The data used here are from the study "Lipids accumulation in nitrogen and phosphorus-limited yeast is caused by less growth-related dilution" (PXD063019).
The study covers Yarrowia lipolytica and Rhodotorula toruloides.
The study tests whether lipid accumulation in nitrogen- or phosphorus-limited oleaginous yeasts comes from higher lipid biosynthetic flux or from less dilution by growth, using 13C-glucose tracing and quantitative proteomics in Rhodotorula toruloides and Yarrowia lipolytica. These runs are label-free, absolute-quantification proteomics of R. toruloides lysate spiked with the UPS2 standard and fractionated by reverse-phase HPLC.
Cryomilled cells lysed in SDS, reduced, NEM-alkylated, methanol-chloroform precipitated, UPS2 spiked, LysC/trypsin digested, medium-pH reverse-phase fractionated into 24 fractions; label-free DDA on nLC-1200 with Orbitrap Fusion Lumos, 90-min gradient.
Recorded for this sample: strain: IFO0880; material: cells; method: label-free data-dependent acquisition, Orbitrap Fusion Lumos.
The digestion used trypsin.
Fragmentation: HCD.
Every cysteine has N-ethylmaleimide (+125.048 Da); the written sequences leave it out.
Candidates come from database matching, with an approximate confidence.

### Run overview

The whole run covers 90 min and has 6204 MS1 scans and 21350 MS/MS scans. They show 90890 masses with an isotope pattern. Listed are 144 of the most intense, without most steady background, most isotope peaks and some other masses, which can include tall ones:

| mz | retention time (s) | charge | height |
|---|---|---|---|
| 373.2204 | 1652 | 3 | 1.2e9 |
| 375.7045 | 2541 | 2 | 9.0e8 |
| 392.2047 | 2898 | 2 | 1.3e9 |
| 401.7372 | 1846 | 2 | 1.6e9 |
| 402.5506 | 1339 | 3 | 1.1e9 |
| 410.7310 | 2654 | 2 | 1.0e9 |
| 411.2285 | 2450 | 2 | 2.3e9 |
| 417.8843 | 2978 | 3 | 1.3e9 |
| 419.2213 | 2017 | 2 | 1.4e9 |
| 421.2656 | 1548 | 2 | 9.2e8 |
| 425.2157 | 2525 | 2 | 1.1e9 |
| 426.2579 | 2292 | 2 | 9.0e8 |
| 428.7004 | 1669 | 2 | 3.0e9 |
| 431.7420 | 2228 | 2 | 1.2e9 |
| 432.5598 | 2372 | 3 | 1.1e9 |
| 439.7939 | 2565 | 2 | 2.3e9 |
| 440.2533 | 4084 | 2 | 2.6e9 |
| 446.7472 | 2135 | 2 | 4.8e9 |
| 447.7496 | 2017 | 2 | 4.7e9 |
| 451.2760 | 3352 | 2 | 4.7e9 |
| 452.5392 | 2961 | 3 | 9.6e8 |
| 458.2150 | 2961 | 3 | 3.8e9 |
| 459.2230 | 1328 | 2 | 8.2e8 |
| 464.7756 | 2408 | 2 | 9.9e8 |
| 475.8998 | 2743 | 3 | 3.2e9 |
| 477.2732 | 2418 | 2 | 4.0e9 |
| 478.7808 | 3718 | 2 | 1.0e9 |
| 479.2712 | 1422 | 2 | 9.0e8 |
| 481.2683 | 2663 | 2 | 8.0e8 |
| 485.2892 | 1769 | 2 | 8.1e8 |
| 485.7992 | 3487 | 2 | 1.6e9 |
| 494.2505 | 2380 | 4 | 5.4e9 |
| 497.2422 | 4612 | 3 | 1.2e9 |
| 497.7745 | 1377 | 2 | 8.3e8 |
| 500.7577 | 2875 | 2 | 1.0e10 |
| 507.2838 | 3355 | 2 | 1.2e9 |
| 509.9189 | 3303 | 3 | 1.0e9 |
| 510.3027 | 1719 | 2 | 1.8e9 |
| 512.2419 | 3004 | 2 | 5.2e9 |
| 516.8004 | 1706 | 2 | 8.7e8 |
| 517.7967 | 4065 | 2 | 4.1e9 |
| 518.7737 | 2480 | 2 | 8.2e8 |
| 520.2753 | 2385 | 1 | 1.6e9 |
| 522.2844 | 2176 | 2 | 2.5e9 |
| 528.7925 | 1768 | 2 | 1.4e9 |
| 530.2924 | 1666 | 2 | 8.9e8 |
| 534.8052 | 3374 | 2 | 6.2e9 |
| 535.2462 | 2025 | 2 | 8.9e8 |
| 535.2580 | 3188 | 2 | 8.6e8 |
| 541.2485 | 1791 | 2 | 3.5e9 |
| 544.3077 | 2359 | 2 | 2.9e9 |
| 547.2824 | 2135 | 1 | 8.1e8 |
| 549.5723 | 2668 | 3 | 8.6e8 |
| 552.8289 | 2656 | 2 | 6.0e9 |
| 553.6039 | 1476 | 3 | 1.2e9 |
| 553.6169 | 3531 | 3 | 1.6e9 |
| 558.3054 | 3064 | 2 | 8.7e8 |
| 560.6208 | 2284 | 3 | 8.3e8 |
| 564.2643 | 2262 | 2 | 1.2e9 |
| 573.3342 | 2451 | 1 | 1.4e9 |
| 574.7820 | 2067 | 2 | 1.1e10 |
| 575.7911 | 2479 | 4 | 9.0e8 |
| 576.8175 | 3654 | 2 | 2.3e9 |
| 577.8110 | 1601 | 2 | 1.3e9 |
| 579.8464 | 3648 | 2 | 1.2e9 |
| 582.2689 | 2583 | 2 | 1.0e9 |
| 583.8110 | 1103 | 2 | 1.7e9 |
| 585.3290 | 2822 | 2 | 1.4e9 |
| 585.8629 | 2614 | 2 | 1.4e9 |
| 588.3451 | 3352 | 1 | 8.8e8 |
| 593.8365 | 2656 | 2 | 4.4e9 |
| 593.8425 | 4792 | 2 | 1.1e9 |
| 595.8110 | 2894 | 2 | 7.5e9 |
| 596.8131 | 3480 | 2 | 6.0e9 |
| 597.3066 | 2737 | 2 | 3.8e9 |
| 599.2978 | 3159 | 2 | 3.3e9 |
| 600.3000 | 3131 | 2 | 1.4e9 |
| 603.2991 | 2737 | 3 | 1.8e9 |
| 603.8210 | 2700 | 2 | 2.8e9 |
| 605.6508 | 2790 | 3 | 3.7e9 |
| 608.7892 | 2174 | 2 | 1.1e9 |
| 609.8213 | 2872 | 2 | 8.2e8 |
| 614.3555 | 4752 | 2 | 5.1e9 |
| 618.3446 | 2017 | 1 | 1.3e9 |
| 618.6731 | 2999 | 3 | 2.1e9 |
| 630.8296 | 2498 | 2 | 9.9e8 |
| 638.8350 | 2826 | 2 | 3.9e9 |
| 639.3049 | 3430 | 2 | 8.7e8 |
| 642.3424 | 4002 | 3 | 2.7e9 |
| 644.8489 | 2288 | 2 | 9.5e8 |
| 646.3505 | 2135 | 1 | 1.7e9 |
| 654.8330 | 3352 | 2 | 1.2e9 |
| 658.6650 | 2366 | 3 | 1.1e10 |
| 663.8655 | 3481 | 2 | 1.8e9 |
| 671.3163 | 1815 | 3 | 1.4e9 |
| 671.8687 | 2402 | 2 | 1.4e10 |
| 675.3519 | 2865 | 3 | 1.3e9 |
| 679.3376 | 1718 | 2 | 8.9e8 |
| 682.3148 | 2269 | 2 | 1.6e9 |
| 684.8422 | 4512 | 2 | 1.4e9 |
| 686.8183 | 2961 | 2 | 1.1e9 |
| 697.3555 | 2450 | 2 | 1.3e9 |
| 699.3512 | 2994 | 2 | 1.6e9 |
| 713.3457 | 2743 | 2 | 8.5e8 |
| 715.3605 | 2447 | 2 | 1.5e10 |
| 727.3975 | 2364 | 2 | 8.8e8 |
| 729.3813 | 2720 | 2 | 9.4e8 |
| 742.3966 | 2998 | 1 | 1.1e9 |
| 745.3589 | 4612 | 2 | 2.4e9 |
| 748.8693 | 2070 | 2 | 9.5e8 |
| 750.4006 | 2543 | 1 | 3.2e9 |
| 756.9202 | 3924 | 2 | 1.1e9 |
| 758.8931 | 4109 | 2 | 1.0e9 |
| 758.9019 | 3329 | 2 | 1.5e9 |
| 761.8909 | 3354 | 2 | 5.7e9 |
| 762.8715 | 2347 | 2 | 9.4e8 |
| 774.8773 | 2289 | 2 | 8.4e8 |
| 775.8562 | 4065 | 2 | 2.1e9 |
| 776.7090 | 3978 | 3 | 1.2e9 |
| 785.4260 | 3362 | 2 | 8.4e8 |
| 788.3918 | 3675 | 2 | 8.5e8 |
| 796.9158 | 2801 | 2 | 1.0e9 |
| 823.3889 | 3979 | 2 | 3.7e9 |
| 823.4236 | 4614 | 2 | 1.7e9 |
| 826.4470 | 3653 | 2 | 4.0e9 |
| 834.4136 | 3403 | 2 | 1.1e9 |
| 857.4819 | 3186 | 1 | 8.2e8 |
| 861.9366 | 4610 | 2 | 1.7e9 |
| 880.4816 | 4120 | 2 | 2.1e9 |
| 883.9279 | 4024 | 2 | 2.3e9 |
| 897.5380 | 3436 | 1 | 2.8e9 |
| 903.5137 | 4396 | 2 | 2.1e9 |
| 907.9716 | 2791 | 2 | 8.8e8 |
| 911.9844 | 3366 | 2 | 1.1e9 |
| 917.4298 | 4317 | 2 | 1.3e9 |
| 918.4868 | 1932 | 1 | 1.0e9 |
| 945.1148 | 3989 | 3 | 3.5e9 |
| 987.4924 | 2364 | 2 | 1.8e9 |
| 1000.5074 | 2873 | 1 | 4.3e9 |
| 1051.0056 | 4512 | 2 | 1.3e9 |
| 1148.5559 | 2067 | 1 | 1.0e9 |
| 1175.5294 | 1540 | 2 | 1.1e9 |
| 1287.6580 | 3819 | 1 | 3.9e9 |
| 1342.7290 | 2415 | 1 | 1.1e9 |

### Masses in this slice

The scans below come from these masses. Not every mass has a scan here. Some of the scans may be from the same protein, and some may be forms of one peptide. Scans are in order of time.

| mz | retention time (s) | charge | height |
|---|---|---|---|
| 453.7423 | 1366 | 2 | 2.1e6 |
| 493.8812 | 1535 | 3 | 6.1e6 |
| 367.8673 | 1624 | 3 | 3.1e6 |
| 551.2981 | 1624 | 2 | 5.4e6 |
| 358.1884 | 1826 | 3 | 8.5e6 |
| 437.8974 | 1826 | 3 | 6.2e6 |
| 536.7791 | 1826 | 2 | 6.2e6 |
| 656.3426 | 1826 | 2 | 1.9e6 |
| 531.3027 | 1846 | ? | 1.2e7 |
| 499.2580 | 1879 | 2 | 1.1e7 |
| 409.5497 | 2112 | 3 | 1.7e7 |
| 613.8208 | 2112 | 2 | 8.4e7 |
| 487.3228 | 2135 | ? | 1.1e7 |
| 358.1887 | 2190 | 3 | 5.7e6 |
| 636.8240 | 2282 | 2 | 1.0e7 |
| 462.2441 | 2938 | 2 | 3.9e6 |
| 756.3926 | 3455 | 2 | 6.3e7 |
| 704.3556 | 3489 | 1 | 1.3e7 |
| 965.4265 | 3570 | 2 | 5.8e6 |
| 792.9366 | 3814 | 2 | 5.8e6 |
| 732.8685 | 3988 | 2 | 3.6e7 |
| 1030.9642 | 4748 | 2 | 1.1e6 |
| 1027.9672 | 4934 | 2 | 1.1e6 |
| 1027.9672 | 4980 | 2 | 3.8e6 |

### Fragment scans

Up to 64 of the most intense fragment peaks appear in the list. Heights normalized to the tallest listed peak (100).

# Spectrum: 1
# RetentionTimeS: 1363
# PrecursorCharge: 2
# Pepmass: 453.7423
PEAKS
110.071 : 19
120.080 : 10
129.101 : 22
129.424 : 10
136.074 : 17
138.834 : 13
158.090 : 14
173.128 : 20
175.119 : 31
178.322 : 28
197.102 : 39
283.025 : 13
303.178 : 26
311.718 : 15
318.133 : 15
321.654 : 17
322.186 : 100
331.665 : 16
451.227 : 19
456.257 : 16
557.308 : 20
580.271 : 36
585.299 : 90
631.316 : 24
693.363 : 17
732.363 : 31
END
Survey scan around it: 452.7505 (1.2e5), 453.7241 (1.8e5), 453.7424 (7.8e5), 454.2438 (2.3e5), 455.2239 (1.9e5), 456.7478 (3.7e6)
Annotated peaks:
- 175.119: y1 +R
- 322.186: y2 +F
- 451.227: y3 +E
- 580.271: y4 +E
- 693.363: y5 +I
- 456.257: b4
- 585.299: b5 +E
- 732.363: b6 +F
- 158.090: y1-NH3
- 197.102: b2-NH3
- 120.080: Imm-F
What it could be:
  GRIEEFR (0.99)
From: RHTO0S08e00782g1_1 (RHTO0S_08e00782g, A0A061B1L3)

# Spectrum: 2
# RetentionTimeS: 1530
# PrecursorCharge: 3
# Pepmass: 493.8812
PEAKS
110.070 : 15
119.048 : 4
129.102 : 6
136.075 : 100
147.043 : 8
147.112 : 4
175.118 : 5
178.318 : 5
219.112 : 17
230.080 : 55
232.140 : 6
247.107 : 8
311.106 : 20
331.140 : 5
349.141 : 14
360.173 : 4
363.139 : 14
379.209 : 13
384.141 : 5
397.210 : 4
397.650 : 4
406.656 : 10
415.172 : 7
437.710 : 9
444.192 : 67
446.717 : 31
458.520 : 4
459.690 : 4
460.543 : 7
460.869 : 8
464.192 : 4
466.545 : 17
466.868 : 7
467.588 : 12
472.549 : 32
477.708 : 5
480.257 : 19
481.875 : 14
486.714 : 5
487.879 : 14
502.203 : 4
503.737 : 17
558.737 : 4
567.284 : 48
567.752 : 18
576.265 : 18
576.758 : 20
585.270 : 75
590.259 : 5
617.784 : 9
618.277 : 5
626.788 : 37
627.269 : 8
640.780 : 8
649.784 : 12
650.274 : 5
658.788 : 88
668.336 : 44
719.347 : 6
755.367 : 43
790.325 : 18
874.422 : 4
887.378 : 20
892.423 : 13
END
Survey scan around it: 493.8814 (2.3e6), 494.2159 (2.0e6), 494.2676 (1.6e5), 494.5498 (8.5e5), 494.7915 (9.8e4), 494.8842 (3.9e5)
Annotated peaks:
- 175.118: y1 +R
- 232.140: y2 +G
- 379.209: y3 +F
- 480.257: y4 +T
- 567.284: y5 +S
- 668.336: y6 +T
- 755.367: y7 +S
- 892.423: y8 +H
- 446.717: y8++
- 503.737: y9++ +N
- 585.270: y10++ +Y
- 658.788: y11++ +M[Oxidation]
- 311.106: b2 +YM[Oxidation]
- 363.139: b5++ +YNH
- 406.656: b6++ +S
- 874.422: y8-H2O
- 437.710: y8-H2O++
- 576.265: y10-H2O++
- 576.758: y10-NH3++
- 626.788: y11-CH4SO++
- 649.784: y11-H2O++
- 650.274: y11-NH3++
- 247.107: b2-CH4SO
- 397.650: b6-H2O++
- 472.549: parent-CH4SO+++
- 487.879: parent-H2O+++
- 415.172: YNH internal
- 502.203: YNHS internal
- 110.070: Imm-H
- 136.075: Imm-Y
What it could be:
  YM[Oxidation]YNHSTSTFGR (0.99)
From: BY PROTMAP: gi|342320632|gb|EGU12571.1| Endoplasmic reticulum Ca-transporting P-type ATPase [Rhodotorula glutinis ATCC 204091] (FGENESH: predicted gene_1.103, A0A0K3C6G6)

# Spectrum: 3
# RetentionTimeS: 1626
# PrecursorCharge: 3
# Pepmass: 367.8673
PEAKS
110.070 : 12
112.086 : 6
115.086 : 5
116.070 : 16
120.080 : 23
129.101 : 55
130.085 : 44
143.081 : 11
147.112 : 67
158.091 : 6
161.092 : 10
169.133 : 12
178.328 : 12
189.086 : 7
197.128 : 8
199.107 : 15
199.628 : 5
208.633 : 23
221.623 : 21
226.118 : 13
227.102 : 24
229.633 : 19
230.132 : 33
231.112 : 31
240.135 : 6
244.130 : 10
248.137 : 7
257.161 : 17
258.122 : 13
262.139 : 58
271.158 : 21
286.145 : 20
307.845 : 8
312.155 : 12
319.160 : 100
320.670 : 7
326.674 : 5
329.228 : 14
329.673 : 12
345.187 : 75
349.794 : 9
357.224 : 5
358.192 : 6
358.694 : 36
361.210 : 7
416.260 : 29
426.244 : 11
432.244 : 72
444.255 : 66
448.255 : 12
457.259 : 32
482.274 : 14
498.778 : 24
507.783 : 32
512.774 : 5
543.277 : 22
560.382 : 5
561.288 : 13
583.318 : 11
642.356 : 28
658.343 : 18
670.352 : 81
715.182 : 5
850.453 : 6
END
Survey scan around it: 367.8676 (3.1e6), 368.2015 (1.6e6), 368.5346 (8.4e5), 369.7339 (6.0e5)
Annotated peaks:
- 147.112: y1 +K
- 262.139: y2 +D
- 319.160: y3 +G
- 432.244: y4 +I
- 561.288: y5 +E
- 658.343: y6 +P
- 329.673: y6++
- 457.259: y8++ +RV
- 507.783: y9++ +T
- 189.086: b2 +ST
- 345.187: b3 +R
- 444.255: b4 +V
- 271.158: b5++ +P
- 670.352: b6 +E
- 129.101: y1-H2O
- 130.085: y1-NH3
- 244.130: y2-H2O
- 543.277: y5-H2O
- 320.670: y6-H2O++
- 448.255: y8-H2O++
- 498.778: y9-H2O++
- 426.244: b4-H2O
- 326.674: b6-H2O++
- 161.092: a2
- 416.260: a4
- 642.356: a6
- 169.133: VP-CO internal
- 197.128: VP internal
- 199.107: PE-CO internal
- 227.102: PE internal
- 357.224: TRV internal
- 482.274: RVPE internal
- 112.086: Imm-R-NH3
What it could be:
  STRVPEIGDK (0.99)
From: DNA-directed RNA polymerase subunit beta (FGENESH: predicted gene_5.606, A0A0K3CF98)

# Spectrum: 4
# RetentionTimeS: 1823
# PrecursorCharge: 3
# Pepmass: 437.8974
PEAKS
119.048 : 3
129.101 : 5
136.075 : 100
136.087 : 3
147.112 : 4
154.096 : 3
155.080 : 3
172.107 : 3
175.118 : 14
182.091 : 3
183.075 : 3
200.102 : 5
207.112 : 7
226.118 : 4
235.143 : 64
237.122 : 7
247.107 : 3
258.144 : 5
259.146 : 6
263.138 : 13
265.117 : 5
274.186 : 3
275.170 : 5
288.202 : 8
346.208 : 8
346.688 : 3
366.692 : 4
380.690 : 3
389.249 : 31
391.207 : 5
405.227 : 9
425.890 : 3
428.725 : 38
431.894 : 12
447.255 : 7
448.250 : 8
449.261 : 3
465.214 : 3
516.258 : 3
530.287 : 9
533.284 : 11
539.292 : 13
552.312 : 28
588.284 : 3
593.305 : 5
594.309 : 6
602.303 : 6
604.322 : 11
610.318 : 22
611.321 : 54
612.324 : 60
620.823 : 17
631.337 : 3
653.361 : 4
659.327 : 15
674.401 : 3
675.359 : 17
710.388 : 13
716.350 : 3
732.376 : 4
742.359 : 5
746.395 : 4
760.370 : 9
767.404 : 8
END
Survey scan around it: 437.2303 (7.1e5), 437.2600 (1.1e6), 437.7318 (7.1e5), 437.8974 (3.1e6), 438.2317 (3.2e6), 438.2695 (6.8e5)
Annotated peaks:
- 175.118: y1 +R
- 288.202: y2 +I
- 389.249: y3 +T
- 552.312: y4 +Y
- 653.361: y5 +T
- 710.388: y6 +G
- 767.404: y7 +G
- 539.292: y10++ +RGP
- 620.823: y11++ +Y
- 391.207: b3 +AYR
- 602.303: b6 +GPG
- 659.327: b7 +G
- 760.370: b8 +T
- 380.690: b8++
- 346.688: y6-H2O++
- 530.287: y10-H2O++
- 742.359: b8-H2O
- 207.112: a2
- 732.376: a8
- 431.894: parent-H2O+++
- 155.080: GP internal
- 237.122: TY-CO internal
- 247.107: TY-H2O internal
- 265.117: TY internal
- 136.075: Imm-Y
What it could be:
  AYRGPGGTYTIR (0.99)
From: RHTO0S06e10418g1_1 (RHTO0S_06e10418g, A0A061AY49)

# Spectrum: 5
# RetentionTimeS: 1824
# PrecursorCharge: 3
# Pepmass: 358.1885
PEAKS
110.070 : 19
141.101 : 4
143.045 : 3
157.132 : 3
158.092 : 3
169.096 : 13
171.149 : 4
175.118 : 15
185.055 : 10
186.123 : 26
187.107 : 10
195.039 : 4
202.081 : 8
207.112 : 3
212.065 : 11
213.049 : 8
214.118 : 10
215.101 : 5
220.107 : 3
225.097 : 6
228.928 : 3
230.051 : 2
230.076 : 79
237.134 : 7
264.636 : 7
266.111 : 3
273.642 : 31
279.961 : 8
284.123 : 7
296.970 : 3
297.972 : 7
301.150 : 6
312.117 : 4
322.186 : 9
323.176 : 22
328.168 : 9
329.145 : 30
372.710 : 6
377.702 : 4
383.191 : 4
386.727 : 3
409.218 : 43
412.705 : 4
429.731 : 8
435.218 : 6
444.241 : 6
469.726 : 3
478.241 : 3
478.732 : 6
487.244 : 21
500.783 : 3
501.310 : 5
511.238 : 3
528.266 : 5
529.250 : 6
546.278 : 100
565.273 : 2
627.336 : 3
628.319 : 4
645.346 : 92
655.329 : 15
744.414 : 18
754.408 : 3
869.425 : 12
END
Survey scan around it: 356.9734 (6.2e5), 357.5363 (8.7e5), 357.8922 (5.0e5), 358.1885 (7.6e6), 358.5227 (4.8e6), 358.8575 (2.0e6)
Annotated peaks:
- 175.118: y1 +R
- 322.186: y2 +F
- 409.218: y3 +S
- 546.278: y4 +H
- 273.642: y4++
- 645.346: y5 +V
- 323.176: y5++
- 744.414: y6 +V
- 372.710: y6++
- 429.731: y7++ +N
- 487.244: y8++ +N[Deamidated]
- 215.101: b2 +VN[Deamidated]
- 329.145: b3 +N
- 158.092: y1-NH3
- 528.266: y4-H2O
- 529.250: y4-NH3
- 264.636: y4-H2O++
- 627.336: y5-H2O
- 628.319: y5-NH3
- 478.241: y8-H2O++
- 478.732: y8-NH3++
- 312.117: b3-NH3
- 187.107: a2
- 301.150: a3
- 186.123: NV-CO internal
- 202.081: N[Deamidated]N-CO internal
- 214.118: NV internal
- 225.097: HS internal
- 230.076: N[Deamidated]N internal
- 237.134: VH internal
- 110.070: Imm-H
What it could be:
  VN[Deamidated]NVVHSFR (0.98)
From: Translationally-controlled tumor protein homolog (FGENESH: predicted gene_1.141, A0A0K3C766)

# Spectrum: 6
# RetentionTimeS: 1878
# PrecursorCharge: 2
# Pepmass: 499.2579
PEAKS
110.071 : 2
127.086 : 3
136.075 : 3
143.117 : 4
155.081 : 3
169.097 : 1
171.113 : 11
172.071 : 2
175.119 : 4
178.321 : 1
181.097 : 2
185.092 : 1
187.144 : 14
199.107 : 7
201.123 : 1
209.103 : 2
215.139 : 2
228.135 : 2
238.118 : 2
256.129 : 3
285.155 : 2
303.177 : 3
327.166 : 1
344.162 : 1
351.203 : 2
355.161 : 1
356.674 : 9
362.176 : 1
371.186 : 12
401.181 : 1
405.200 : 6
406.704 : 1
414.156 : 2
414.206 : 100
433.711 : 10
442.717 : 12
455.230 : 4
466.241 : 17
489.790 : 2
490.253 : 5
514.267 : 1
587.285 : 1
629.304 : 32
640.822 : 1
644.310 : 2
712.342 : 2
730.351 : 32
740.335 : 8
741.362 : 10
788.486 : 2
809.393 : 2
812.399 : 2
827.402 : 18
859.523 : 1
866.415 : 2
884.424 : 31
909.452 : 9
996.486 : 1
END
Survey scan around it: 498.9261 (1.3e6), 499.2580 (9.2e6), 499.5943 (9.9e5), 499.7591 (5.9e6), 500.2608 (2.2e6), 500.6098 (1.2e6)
Annotated peaks:
- 175.119: y1 +R
- 303.177: y2 +Q
- 466.241: y3 +Y
- 629.304: y4 +Y
- 730.351: y5 +T
- 827.402: y6 +P
- 414.206: y6++
- 884.424: y7 +G
- 442.717: y7++
- 171.113: b2 +LG
- 712.342: y5-H2O
- 356.674: y5-H2O++
- 809.393: y6-H2O
- 405.200: y6-H2O++
- 866.415: y7-H2O
- 433.711: y7-H2O++
- 351.203: b4-H2O
- 514.267: b5-H2O
- 143.117: a2
- 490.253: parent-H2O++
- 127.086: GP-CO internal
- 155.081: GP internal
- 181.097: PT-H2O internal
- 199.107: PT internal
- 238.118: GPT-H2O internal
- 256.129: GPT internal
- 136.075: Imm-Y
What it could be:
  LGPTYYQR (0.99)
From: DNA-directed RNA polymerase subunit beta (FGENESH: predicted gene_5.606, A0A0K3CF98)

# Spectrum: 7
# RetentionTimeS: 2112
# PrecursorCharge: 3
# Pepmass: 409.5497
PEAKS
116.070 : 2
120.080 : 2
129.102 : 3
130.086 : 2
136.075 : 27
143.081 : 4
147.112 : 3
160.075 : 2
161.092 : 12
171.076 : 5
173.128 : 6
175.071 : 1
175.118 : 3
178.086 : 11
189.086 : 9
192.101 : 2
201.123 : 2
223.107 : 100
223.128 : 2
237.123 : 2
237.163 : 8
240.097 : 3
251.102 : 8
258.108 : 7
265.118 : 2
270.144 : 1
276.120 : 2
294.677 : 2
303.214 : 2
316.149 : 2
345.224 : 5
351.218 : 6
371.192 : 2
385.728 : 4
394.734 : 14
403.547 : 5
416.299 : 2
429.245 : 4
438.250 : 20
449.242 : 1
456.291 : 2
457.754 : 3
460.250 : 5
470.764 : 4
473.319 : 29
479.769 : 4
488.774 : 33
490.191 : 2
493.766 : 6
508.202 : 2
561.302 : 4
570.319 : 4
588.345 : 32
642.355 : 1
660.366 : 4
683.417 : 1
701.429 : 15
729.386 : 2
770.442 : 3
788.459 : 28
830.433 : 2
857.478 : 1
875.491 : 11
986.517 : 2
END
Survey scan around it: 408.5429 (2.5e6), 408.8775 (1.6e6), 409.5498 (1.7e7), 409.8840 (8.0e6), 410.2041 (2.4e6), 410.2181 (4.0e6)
Annotated peaks:
- 147.112: y1 +K
- 303.214: y2 +R
- 416.299: y3 +L
- 473.319: y4 +G
- 237.163: y4++
- 588.345: y5 +D
- 294.677: y5++
- 701.429: y6 +L
- 351.218: y6++
- 788.459: y7 +S
- 394.734: y7++
- 875.491: y8 +S
- 438.250: y8++
- 488.774: y9++ +T
- 251.102: b2 +SY
- 129.102: y1-H2O
- 130.086: y1-NH3
- 456.291: y4-NH3
- 683.417: y6-H2O
- 385.728: y7-H2O++
- 857.478: y8-H2O
- 429.245: y8-H2O++
- 479.769: y9-H2O++
- 561.302: y10-H2O++
- 508.202: b5-H2O
- 223.107: a2
- 403.547: parent-H2O+++
- 161.092: TS-CO internal
- 171.076: TS-H2O internal
- 173.128: SL-CO internal
- 175.071: SS internal
- 189.086: TS internal
- 201.123: SL internal
- 237.123: YT-CO internal
- 258.108: TSS-H2O internal
- 265.118: YT internal
- 276.120: TSS internal
- 316.149: SLD internal
- 136.075: Imm-Y
What it could be:
  SYTSSLDGLRK (0.99)
From: RHTO0S02e04610g1_1 (RHTO0S_02e04610g, A0A061AGC0)

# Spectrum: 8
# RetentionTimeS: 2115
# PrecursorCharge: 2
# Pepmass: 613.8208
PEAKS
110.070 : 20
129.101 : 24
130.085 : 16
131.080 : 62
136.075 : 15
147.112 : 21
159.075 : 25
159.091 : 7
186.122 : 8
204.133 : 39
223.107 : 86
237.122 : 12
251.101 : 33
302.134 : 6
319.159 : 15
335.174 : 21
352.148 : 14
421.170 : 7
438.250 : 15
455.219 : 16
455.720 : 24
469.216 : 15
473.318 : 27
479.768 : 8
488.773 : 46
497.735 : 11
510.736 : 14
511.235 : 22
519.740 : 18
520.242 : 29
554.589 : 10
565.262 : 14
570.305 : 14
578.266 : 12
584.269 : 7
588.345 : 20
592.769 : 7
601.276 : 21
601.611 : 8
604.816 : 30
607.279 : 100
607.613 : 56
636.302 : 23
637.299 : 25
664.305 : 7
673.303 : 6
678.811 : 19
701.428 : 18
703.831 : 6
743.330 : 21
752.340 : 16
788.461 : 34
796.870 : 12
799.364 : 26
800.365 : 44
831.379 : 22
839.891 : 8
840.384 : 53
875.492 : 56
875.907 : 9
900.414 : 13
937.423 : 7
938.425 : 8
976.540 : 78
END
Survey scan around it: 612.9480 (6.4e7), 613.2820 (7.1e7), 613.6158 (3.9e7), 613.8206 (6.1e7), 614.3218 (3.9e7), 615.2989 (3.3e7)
The same neutral mass as scan 7, in a different charge state and at about the same time. Recurring here: scan 7's y1, y4, y5, y6, y7, y8, y8++ and y9++.
Annotated peaks:
- 147.112: y1 +K
- 473.318: y4 +GLR
- 588.345: y5 +D
- 701.428: y6 +L
- 788.461: y7 +S
- 875.492: y8 +S
- 438.250: y8++
- 976.540: y9 +T
- 488.773: y9++
- 570.305: y10++ +Y
- 251.101: b2 +SY
- 352.148: b3 +T
- 129.101: y1-H2O
- 130.085: y1-NH3
- 479.768: y9-H2O++
- 421.170: b4-H2O
- 223.107: a2
- 604.816: parent-H2O++
- 136.075: Imm-Y
What it could be:
  SYTSSLDGLRK (0.99)
From: RHTO0S02e04610g1_1 (RHTO0S_02e04610g, A0A061AGC0)
Probable co-eluting peptide: SASWRPDHTYATEMGK, charge 3, m/z 612.95; its peaks: b2 159.075, y2 204.133, y3 335.174, y5 565.262, y6 636.302, y7 799.364, b7 800.365, y8 900.414, b8 937.423

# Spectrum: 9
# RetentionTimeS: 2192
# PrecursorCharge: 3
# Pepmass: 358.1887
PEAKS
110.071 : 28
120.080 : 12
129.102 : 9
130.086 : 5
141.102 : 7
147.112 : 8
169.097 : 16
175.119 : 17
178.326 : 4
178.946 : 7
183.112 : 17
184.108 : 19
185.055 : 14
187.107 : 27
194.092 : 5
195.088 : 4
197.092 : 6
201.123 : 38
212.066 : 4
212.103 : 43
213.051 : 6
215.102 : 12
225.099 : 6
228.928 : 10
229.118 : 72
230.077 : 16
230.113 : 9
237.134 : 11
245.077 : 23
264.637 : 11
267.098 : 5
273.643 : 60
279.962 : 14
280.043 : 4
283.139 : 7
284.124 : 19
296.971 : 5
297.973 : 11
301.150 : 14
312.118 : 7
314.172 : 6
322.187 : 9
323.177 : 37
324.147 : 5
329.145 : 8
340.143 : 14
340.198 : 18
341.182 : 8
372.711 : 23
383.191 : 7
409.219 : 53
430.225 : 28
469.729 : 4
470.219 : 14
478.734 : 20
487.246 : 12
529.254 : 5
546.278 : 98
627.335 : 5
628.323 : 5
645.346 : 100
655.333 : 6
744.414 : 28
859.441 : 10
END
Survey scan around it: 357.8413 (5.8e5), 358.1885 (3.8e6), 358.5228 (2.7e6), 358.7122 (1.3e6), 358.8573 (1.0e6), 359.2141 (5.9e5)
Same precursor as scan 5, but 6 min later. A modification may sit on another residue here, which would move the fragments between the two sites. Shared peaks include scan 5's y3, y4, y4++, y5, y5++, y6, y6++ and y8++.
Annotated peaks:
- 175.119: y1 +R
- 322.187: y2 +F
- 409.219: y3 +S
- 546.278: y4 +H
- 273.643: y4++
- 645.346: y5 +V
- 323.177: y5++
- 744.414: y6 +V
- 372.711: y6++
- 859.441: y7 +N[Deamidated]
- 430.225: y7++
- 487.246: y8++ +N
- 329.145: b3 +VNN[Deamidated]
- 529.254: y4-NH3
- 264.637: y4-H2O++
- 627.335: y5-H2O
- 628.323: y5-NH3
- 314.172: y5-H2O++
- 478.734: y8-NH3++
- 197.092: b2-NH3
- 312.118: b3-NH3
- 301.150: a3
- 187.107: N[Deamidated]V-CO internal
- 215.102: N[Deamidated]V internal
- 225.099: HS internal
- 230.077: NN[Deamidated] internal
- 237.134: VH internal
- 110.071: Imm-H
- 120.080: Imm-F
What it could be:
  VNN[Deamidated]VVHSFR (0.95)
From: Translationally-controlled tumor protein homolog (FGENESH: predicted gene_1.141, A0A0K3C766)

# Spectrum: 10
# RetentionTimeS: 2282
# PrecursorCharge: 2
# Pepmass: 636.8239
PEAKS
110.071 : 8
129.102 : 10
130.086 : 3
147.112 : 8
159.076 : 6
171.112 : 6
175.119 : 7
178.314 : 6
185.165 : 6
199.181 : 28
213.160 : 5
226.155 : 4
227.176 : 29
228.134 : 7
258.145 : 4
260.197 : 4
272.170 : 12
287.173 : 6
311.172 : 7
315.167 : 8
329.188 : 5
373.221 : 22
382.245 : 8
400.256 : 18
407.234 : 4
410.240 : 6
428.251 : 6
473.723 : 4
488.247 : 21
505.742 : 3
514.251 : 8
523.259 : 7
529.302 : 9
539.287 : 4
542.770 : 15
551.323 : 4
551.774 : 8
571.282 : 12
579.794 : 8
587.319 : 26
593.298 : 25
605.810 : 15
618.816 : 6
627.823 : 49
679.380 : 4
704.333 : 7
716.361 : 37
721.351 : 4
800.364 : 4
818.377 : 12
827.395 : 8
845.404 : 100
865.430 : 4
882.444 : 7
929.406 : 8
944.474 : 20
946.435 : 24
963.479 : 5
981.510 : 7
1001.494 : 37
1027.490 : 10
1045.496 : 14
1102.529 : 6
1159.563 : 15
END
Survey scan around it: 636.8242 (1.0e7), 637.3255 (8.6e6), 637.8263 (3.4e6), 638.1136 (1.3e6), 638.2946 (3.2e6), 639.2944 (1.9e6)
Annotated peaks:
- 175.119: y1 +R
- 272.170: y2 +P
- 373.221: y3 +T
- 488.247: y4 +D
- 587.319: y5 +V
- 716.361: y6 +E
- 845.404: y7 +E
- 944.474: y8 +V
- 1102.529: y10 +TG
- 551.774: y10++
- 1159.563: y11 +G
- 171.112: b2 +LG
- 329.188: b4 +TG
- 428.251: b5 +V
- 1001.494: b10
- 827.395: y7-H2O
- 542.770: y10-H2O++
- 571.282: y11-H2O++
- 311.172: b4-H2O
- 410.240: b5-H2O
- 539.287: b6-H2O
- 400.256: a5
- 627.823: parent-H2O++
- 159.076: GT internal
- 258.145: TGV internal
- 315.167: GTGV internal
What it could be:
  LGTGVEEVDTPR (0.99)
From: BY PROTMAP: gi|342320239|gb|EGU12181.1| putative Leucine repeat containing protein [Rhodotorula glutinis ATCC 204091] (FGENESH: predicted gene_11.230, A0A0K3CLQ7)

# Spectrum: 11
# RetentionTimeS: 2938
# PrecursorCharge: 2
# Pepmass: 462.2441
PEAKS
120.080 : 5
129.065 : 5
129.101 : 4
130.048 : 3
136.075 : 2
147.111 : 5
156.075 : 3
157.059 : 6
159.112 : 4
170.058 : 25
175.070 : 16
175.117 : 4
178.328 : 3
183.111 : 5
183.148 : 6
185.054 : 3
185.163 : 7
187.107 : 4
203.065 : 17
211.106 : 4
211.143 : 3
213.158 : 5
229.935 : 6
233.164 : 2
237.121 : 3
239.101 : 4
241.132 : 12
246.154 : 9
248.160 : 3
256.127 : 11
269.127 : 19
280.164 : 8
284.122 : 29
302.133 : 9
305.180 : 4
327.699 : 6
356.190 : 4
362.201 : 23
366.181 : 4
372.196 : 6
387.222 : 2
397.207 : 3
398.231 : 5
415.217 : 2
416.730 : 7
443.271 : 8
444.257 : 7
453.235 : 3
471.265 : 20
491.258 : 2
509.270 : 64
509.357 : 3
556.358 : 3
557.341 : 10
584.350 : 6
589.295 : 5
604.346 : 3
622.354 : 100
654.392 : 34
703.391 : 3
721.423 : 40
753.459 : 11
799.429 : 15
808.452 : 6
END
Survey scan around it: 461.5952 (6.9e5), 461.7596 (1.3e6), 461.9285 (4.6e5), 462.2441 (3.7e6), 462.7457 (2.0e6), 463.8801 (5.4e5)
Annotated peaks:
- 147.111: y1 +K
- 248.160: y2 +T
- 305.180: y3 +G
- 362.201: y4 +G
- 509.270: y5 +F
- 622.354: y6 +L
- 721.423: y7 +V
- 808.452: y8 +S
- 203.065: b2 +N[Deamidated]S
- 302.133: b3 +V
- 415.217: b4 +L
- 129.101: y1-H2O
- 491.258: y5-H2O
- 604.346: y6-H2O
- 185.054: b2-H2O
- 284.122: b3-H2O
- 397.207: b4-H2O
- 175.070: a2
- 387.222: a4
- 453.235: parent-H2O++
- 159.112: SV-CO internal
- 185.163: VL-CO internal
- 187.107: SV internal
- 213.158: VL internal
- 120.080: Imm-F
What it could be:
  N[Deamidated]SVLFGGTK (0.99)
From: BY PROTMAP: gi|342320632|gb|EGU12571.1| Endoplasmic reticulum Ca-transporting P-type ATPase [Rhodotorula glutinis ATCC 204091] (FGENESH: predicted gene_1.103, A0A0K3C6G6)

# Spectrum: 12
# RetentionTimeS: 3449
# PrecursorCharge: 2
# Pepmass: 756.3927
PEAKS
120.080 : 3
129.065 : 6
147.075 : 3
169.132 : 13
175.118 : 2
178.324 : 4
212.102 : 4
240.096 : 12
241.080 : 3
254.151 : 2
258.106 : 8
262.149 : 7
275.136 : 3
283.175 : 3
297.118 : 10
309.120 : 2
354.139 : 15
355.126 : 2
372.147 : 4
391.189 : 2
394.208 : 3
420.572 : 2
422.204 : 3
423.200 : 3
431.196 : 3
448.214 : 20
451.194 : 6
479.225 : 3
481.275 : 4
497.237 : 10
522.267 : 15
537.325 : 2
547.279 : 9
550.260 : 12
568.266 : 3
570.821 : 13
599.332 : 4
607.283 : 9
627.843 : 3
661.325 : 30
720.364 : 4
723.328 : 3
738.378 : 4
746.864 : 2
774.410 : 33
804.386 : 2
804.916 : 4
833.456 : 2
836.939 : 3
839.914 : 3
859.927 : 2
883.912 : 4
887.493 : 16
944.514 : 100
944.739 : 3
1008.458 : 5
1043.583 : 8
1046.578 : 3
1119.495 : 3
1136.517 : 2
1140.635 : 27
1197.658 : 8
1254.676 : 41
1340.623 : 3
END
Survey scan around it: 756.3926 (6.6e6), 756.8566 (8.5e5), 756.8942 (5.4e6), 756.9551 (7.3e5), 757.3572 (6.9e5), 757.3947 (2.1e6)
Annotated peaks:
- 175.118: y1 +R
- 262.149: y2 +S
- 391.189: y3 +E
- 448.214: y4 +G
- 547.279: y5 +V
- 661.325: y6 +N
- 774.410: y7 +I
- 887.493: y8 +L
- 944.514: y9 +G
- 1043.583: y10 +V
- 1140.635: y11 +P
- 570.821: y11++
- 1197.658: y12 +G
- 599.332: y12++
- 1254.676: y13 +G
- 627.843: y13++
- 258.106: b2 +EQ
- 372.147: b4 +GG
- 568.266: b6 +PV
- 738.378: b8 +GL
- 240.096: b2-H2O
- 241.080: b2-NH3
- 297.118: b3-H2O
- 354.139: b4-H2O
- 355.126: b4-NH3
- 451.194: b5-H2O
- 550.260: b6-H2O
- 607.283: b7-H2O
- 720.364: b8-H2O
- 833.456: b9-H2O
- 212.102: GGP internal
- 254.151: GPV internal
What it could be:
  EQGGPVGLINVGESR (0.99)
From: RHTO0S06e10418g1_1 (RHTO0S_06e10418g, A0A061AY49)

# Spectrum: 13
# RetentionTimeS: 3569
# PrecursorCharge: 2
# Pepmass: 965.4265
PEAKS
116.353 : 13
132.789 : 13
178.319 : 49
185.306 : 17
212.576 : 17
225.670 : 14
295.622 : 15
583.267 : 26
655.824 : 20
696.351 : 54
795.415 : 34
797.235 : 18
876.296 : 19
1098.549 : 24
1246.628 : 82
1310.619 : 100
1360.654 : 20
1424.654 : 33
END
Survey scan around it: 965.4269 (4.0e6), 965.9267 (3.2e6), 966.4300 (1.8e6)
Annotated peaks:
- 583.267: y4
- 696.351: y5 +L
- 795.415: y6 +V
- 1098.549: y9 +GM[Oxidation]V
- 1310.619: y11 +PD
- 655.824: y11++
- 1424.654: y12 +N
- 1246.628: y11-CH4SO
What it could be:
  TGESMNPDGM[Oxidation]VVLMNYR (0.90)
From: Translationally-controlled tumor protein homolog (FGENESH: predicted gene_1.141, A0A0K3C766)

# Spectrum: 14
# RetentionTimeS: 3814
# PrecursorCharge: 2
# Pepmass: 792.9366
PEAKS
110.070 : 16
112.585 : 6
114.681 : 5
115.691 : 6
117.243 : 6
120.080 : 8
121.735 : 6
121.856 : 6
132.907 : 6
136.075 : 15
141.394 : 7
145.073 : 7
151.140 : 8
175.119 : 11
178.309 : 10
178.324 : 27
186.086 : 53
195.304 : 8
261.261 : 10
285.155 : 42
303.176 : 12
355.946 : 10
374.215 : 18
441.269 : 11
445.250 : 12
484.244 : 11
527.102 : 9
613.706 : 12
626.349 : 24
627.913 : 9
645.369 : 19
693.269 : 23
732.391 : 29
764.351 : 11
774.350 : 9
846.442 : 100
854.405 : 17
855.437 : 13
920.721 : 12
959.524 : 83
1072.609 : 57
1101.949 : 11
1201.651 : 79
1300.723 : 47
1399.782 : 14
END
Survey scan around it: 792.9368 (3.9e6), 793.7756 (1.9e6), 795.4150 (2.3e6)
Annotated peaks:
- 175.119: y1 +R
- 303.176: y2 +Q
- 374.215: y3 +A
- 445.250: y4 +A
- 645.369: y6 +SI
- 732.391: y7 +S
- 846.442: y8 +N
- 959.524: y9 +I
- 1072.609: y10 +L
- 1201.651: y11 +E
- 1300.723: y12 +V
- 1399.782: y13 +V
- 186.086: b2 +GQ
- 285.155: b3 +V
- 626.349: b6 +VEL
- 441.269: VVEL internal
What it could be:
  GQVVELINSSIAAQR (0.99)
From: Proteophosphoglycan ppg4 (AAT19DRAFT_15295, A0A2T0A6T0)

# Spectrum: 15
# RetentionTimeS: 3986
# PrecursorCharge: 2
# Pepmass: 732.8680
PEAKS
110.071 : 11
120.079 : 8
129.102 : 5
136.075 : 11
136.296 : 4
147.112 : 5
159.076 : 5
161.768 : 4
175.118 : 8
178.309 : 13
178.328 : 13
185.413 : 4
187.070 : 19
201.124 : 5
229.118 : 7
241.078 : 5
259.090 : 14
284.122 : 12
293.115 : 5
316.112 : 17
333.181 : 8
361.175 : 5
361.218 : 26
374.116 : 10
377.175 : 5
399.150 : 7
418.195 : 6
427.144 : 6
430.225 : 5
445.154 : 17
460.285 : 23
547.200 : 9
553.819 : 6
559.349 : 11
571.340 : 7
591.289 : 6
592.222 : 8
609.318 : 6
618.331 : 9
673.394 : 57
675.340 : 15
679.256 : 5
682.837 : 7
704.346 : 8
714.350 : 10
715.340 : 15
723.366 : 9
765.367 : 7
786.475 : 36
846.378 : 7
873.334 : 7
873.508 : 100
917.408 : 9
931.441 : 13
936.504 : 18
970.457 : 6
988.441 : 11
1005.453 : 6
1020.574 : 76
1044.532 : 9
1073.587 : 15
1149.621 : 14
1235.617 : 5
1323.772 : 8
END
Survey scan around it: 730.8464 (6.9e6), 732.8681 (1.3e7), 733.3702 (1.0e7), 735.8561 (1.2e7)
Annotated peaks:
- 175.118: y1 +R
- 361.218: y3 +SV
- 460.285: y4 +V
- 559.349: y5 +V
- 673.394: y6 +N
- 786.475: y7 +I
- 873.508: y8 +S
- 1020.574: y9 +F
- 1149.621: y10 +E
- 187.070: b2 +AD
- 316.112: b3 +E
- 445.154: b4 +E
- 592.222: b5 +F
- 679.256: b6 +S
- 1005.453: b9 +INV
- 427.144: b4-H2O
- 159.076: a2
- 201.124: SI internal
- 241.078: EE-H2O internal
- 259.090: EE internal
- 374.116: DEE internal
- 120.079: Imm-F
What it could be:
  ADEEFSINVVSVR (0.99)
From: Phox-like domain-containing protein (Rt10032_c10g4071, A0A511KKS6)

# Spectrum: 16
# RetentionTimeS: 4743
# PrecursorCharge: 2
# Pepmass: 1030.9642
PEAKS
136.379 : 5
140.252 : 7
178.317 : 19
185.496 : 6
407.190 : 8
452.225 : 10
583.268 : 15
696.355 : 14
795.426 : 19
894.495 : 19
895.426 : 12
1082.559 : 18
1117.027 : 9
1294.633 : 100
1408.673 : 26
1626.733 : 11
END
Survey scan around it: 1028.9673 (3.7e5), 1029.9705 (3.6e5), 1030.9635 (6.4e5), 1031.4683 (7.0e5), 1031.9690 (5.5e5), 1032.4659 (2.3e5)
Relative to scan 13, the neutral mass is about 131.08 Da heavier. The peaks in common include that scan's y4, y5 and y6.
Annotated peaks:
- 452.225: y3 +NYR
- 583.268: y4 +M
- 696.355: y5 +L
- 795.426: y6 +V
- 894.495: y7 +V
- 1082.559: y9 +GM
- 1294.633: y11 +PD
- 1408.673: y12 +N
- 1626.733: y14 +SM
What it could be:
  FTGESMNPDGMVVLMNYR (0.99)
From: Translationally-controlled tumor protein homolog (FGENESH: predicted gene_1.141, A0A0K3C766)

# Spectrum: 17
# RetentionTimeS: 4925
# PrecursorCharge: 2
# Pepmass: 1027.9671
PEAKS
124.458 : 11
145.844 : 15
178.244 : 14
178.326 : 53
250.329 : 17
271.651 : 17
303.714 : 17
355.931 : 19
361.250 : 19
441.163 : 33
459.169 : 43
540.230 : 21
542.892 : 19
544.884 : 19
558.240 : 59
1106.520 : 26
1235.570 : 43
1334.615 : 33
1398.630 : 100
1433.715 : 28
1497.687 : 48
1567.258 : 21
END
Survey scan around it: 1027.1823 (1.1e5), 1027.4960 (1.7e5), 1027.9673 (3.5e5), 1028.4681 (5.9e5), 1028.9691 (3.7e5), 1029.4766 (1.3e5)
Annotated peaks:
- 361.250: y3 +TIK
- 1106.520: y9
- 1235.570: y10 +E
- 1398.630: y11 +Y
- 1497.687: y12 +V
- 459.169: b4
- 558.240: b5 +V
- 441.163: b4-H2O
- 540.230: b5-H2O
What it could be:
  EVDDVVYEADCAM[Oxidation]ITIK (0.90)
From: Translationally-controlled tumor protein homolog (FGENESH: predicted gene_1.141, A0A0K3C766)

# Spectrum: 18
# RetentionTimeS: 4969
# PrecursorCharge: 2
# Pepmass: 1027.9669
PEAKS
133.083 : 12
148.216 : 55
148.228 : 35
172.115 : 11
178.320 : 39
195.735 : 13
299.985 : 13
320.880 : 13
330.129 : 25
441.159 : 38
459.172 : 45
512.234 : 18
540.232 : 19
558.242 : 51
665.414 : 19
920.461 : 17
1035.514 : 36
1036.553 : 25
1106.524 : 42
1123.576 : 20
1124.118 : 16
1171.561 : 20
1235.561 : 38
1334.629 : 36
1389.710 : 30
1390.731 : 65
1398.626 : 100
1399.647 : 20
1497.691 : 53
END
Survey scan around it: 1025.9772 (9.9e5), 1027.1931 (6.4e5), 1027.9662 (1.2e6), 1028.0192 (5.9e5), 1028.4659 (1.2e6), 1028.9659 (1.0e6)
Same precursor as scan 17. The peaks in common include that scan's b4, b5, y9, y10, y11 and y12.
Annotated peaks:
- 920.461: y7
- 1106.524: y9 +AD
- 1235.561: y10 +E
- 1398.626: y11 +Y
- 1497.691: y12 +V
- 459.172: b4
- 558.242: b5 +V
- 1171.561: y10-CH4SO
- 1334.629: y11-CH4SO
- 441.159: b4-H2O
- 540.232: b5-H2O
- 330.129: VDD internal
What it could be:
  EVDDVVYEADCAM[Oxidation]ITIK (0.90)
From: Translationally-controlled tumor protein homolog (FGENESH: predicted gene_1.141, A0A0K3C766)

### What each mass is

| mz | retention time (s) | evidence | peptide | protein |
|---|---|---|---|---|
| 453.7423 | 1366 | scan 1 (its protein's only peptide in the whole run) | GRIEEFR | RHTO0S08e00782g1_1 (A0A061B1L3) (rests on one peptide) |
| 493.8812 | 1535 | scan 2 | YM[Oxidation]YNHSTSTFGR | BY PROTMAP: gi|342320632|gb|EGU12571.1| Endoplasmic reticulum Ca-transporting P-type ATPase [Rhodotorula glutinis ATCC 204091] (A0A0K3C6G6) |
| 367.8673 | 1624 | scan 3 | STRVPEIGDK | DNA-directed RNA polymerase subunit beta (A0A0K3CF98) |
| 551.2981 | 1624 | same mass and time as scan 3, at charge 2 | STRVPEIGDK | DNA-directed RNA polymerase subunit beta (A0A0K3CF98) |
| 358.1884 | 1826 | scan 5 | VN[Deamidated]NVVHSFR | Translationally-controlled tumor protein homolog (A0A0K3C766) |
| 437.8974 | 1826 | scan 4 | AYRGPGGTYTIR | RHTO0S06e10418g1_1 (A0A061AY49) |
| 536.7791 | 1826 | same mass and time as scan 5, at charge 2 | VN[Deamidated]NVVHSFR | Translationally-controlled tumor protein homolog (A0A0K3C766) |
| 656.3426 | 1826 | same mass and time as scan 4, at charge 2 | AYRGPGGTYTIR | RHTO0S06e10418g1_1 (A0A061AY49) |
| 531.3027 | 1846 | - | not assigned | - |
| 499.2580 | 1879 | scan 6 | LGPTYYQR | DNA-directed RNA polymerase subunit beta (A0A0K3CF98) |
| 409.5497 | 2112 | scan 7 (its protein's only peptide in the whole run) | SYTSSLDGLRK | RHTO0S02e04610g1_1 (A0A061AGC0) (rests on one peptide) |
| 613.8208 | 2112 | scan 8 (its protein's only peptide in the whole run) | SYTSSLDGLRK | RHTO0S02e04610g1_1 (A0A061AGC0) (rests on one peptide) |
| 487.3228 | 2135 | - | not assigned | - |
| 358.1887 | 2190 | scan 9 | VNN[Deamidated]VVHSFR | Translationally-controlled tumor protein homolog (A0A0K3C766) |
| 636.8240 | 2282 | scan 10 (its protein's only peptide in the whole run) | LGTGVEEVDTPR | BY PROTMAP: gi|342320239|gb|EGU12181.1| putative Leucine repeat containing protein [Rhodotorula glutinis ATCC 204091] (A0A0K3CLQ7) (rests on one peptide) |
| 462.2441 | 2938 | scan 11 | N[Deamidated]SVLFGGTK | BY PROTMAP: gi|342320632|gb|EGU12571.1| Endoplasmic reticulum Ca-transporting P-type ATPase [Rhodotorula glutinis ATCC 204091] (A0A0K3C6G6) |
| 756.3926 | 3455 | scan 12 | EQGGPVGLINVGESR | RHTO0S06e10418g1_1 (A0A061AY49) |
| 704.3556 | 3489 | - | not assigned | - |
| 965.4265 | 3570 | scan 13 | TGESMNPDGM[Oxidation]VVLMNYR | Translationally-controlled tumor protein homolog (A0A0K3C766) |
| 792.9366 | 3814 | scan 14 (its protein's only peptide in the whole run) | GQVVELINSSIAAQR | Proteophosphoglycan ppg4 (A0A2T0A6T0) (rests on one peptide) |
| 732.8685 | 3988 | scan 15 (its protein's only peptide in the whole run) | ADEEFSINVVSVR | Phox-like domain-containing protein (A0A511KKS6) (rests on one peptide) |
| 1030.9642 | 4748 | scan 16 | FTGESMNPDGMVVLMNYR | Translationally-controlled tumor protein homolog (A0A0K3C766) |
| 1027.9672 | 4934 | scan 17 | EVDDVVYEADCAM[Oxidation]ITIK | Translationally-controlled tumor protein homolog (A0A0K3C766) |
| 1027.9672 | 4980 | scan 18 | EVDDVVYEADCAM[Oxidation]ITIK | Translationally-controlled tumor protein homolog (A0A0K3C766) |

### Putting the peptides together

- Scans 2 and 11: 2 peptides of BY PROTMAP: gi|342320632|gb|EGU12571.1| Endoplasmic reticulum Ca-transporting P-type ATPase [Rhodotorula glutinis ATCC 204091] (FGENESH: predicted gene_1.103, A0A0K3C6G6). These scans cover residues 208-219 and 411-419 of its 1978 residues.
- Scans 3 and 6: 2 peptides of DNA-directed RNA polymerase subunit beta (FGENESH: predicted gene_5.606, A0A0K3CF98). These scans cover residues 992-1001 and 1109-1116 of its 1254 residues.
- Scans 4 and 12: 2 peptides of RHTO0S06e10418g1_1 (RHTO0S_06e10418g, A0A061AY49). These scans cover residues 63-74 and 302-316 of its 374 residues.
- Scans 5, 9, 13, 16, 17 and 18: 4 peptides of Translationally-controlled tumor protein homolog (FGENESH: predicted gene_1.141, A0A0K3C766). These scans cover residues 22-38, 64-72 and 130-147 of its 167 residues.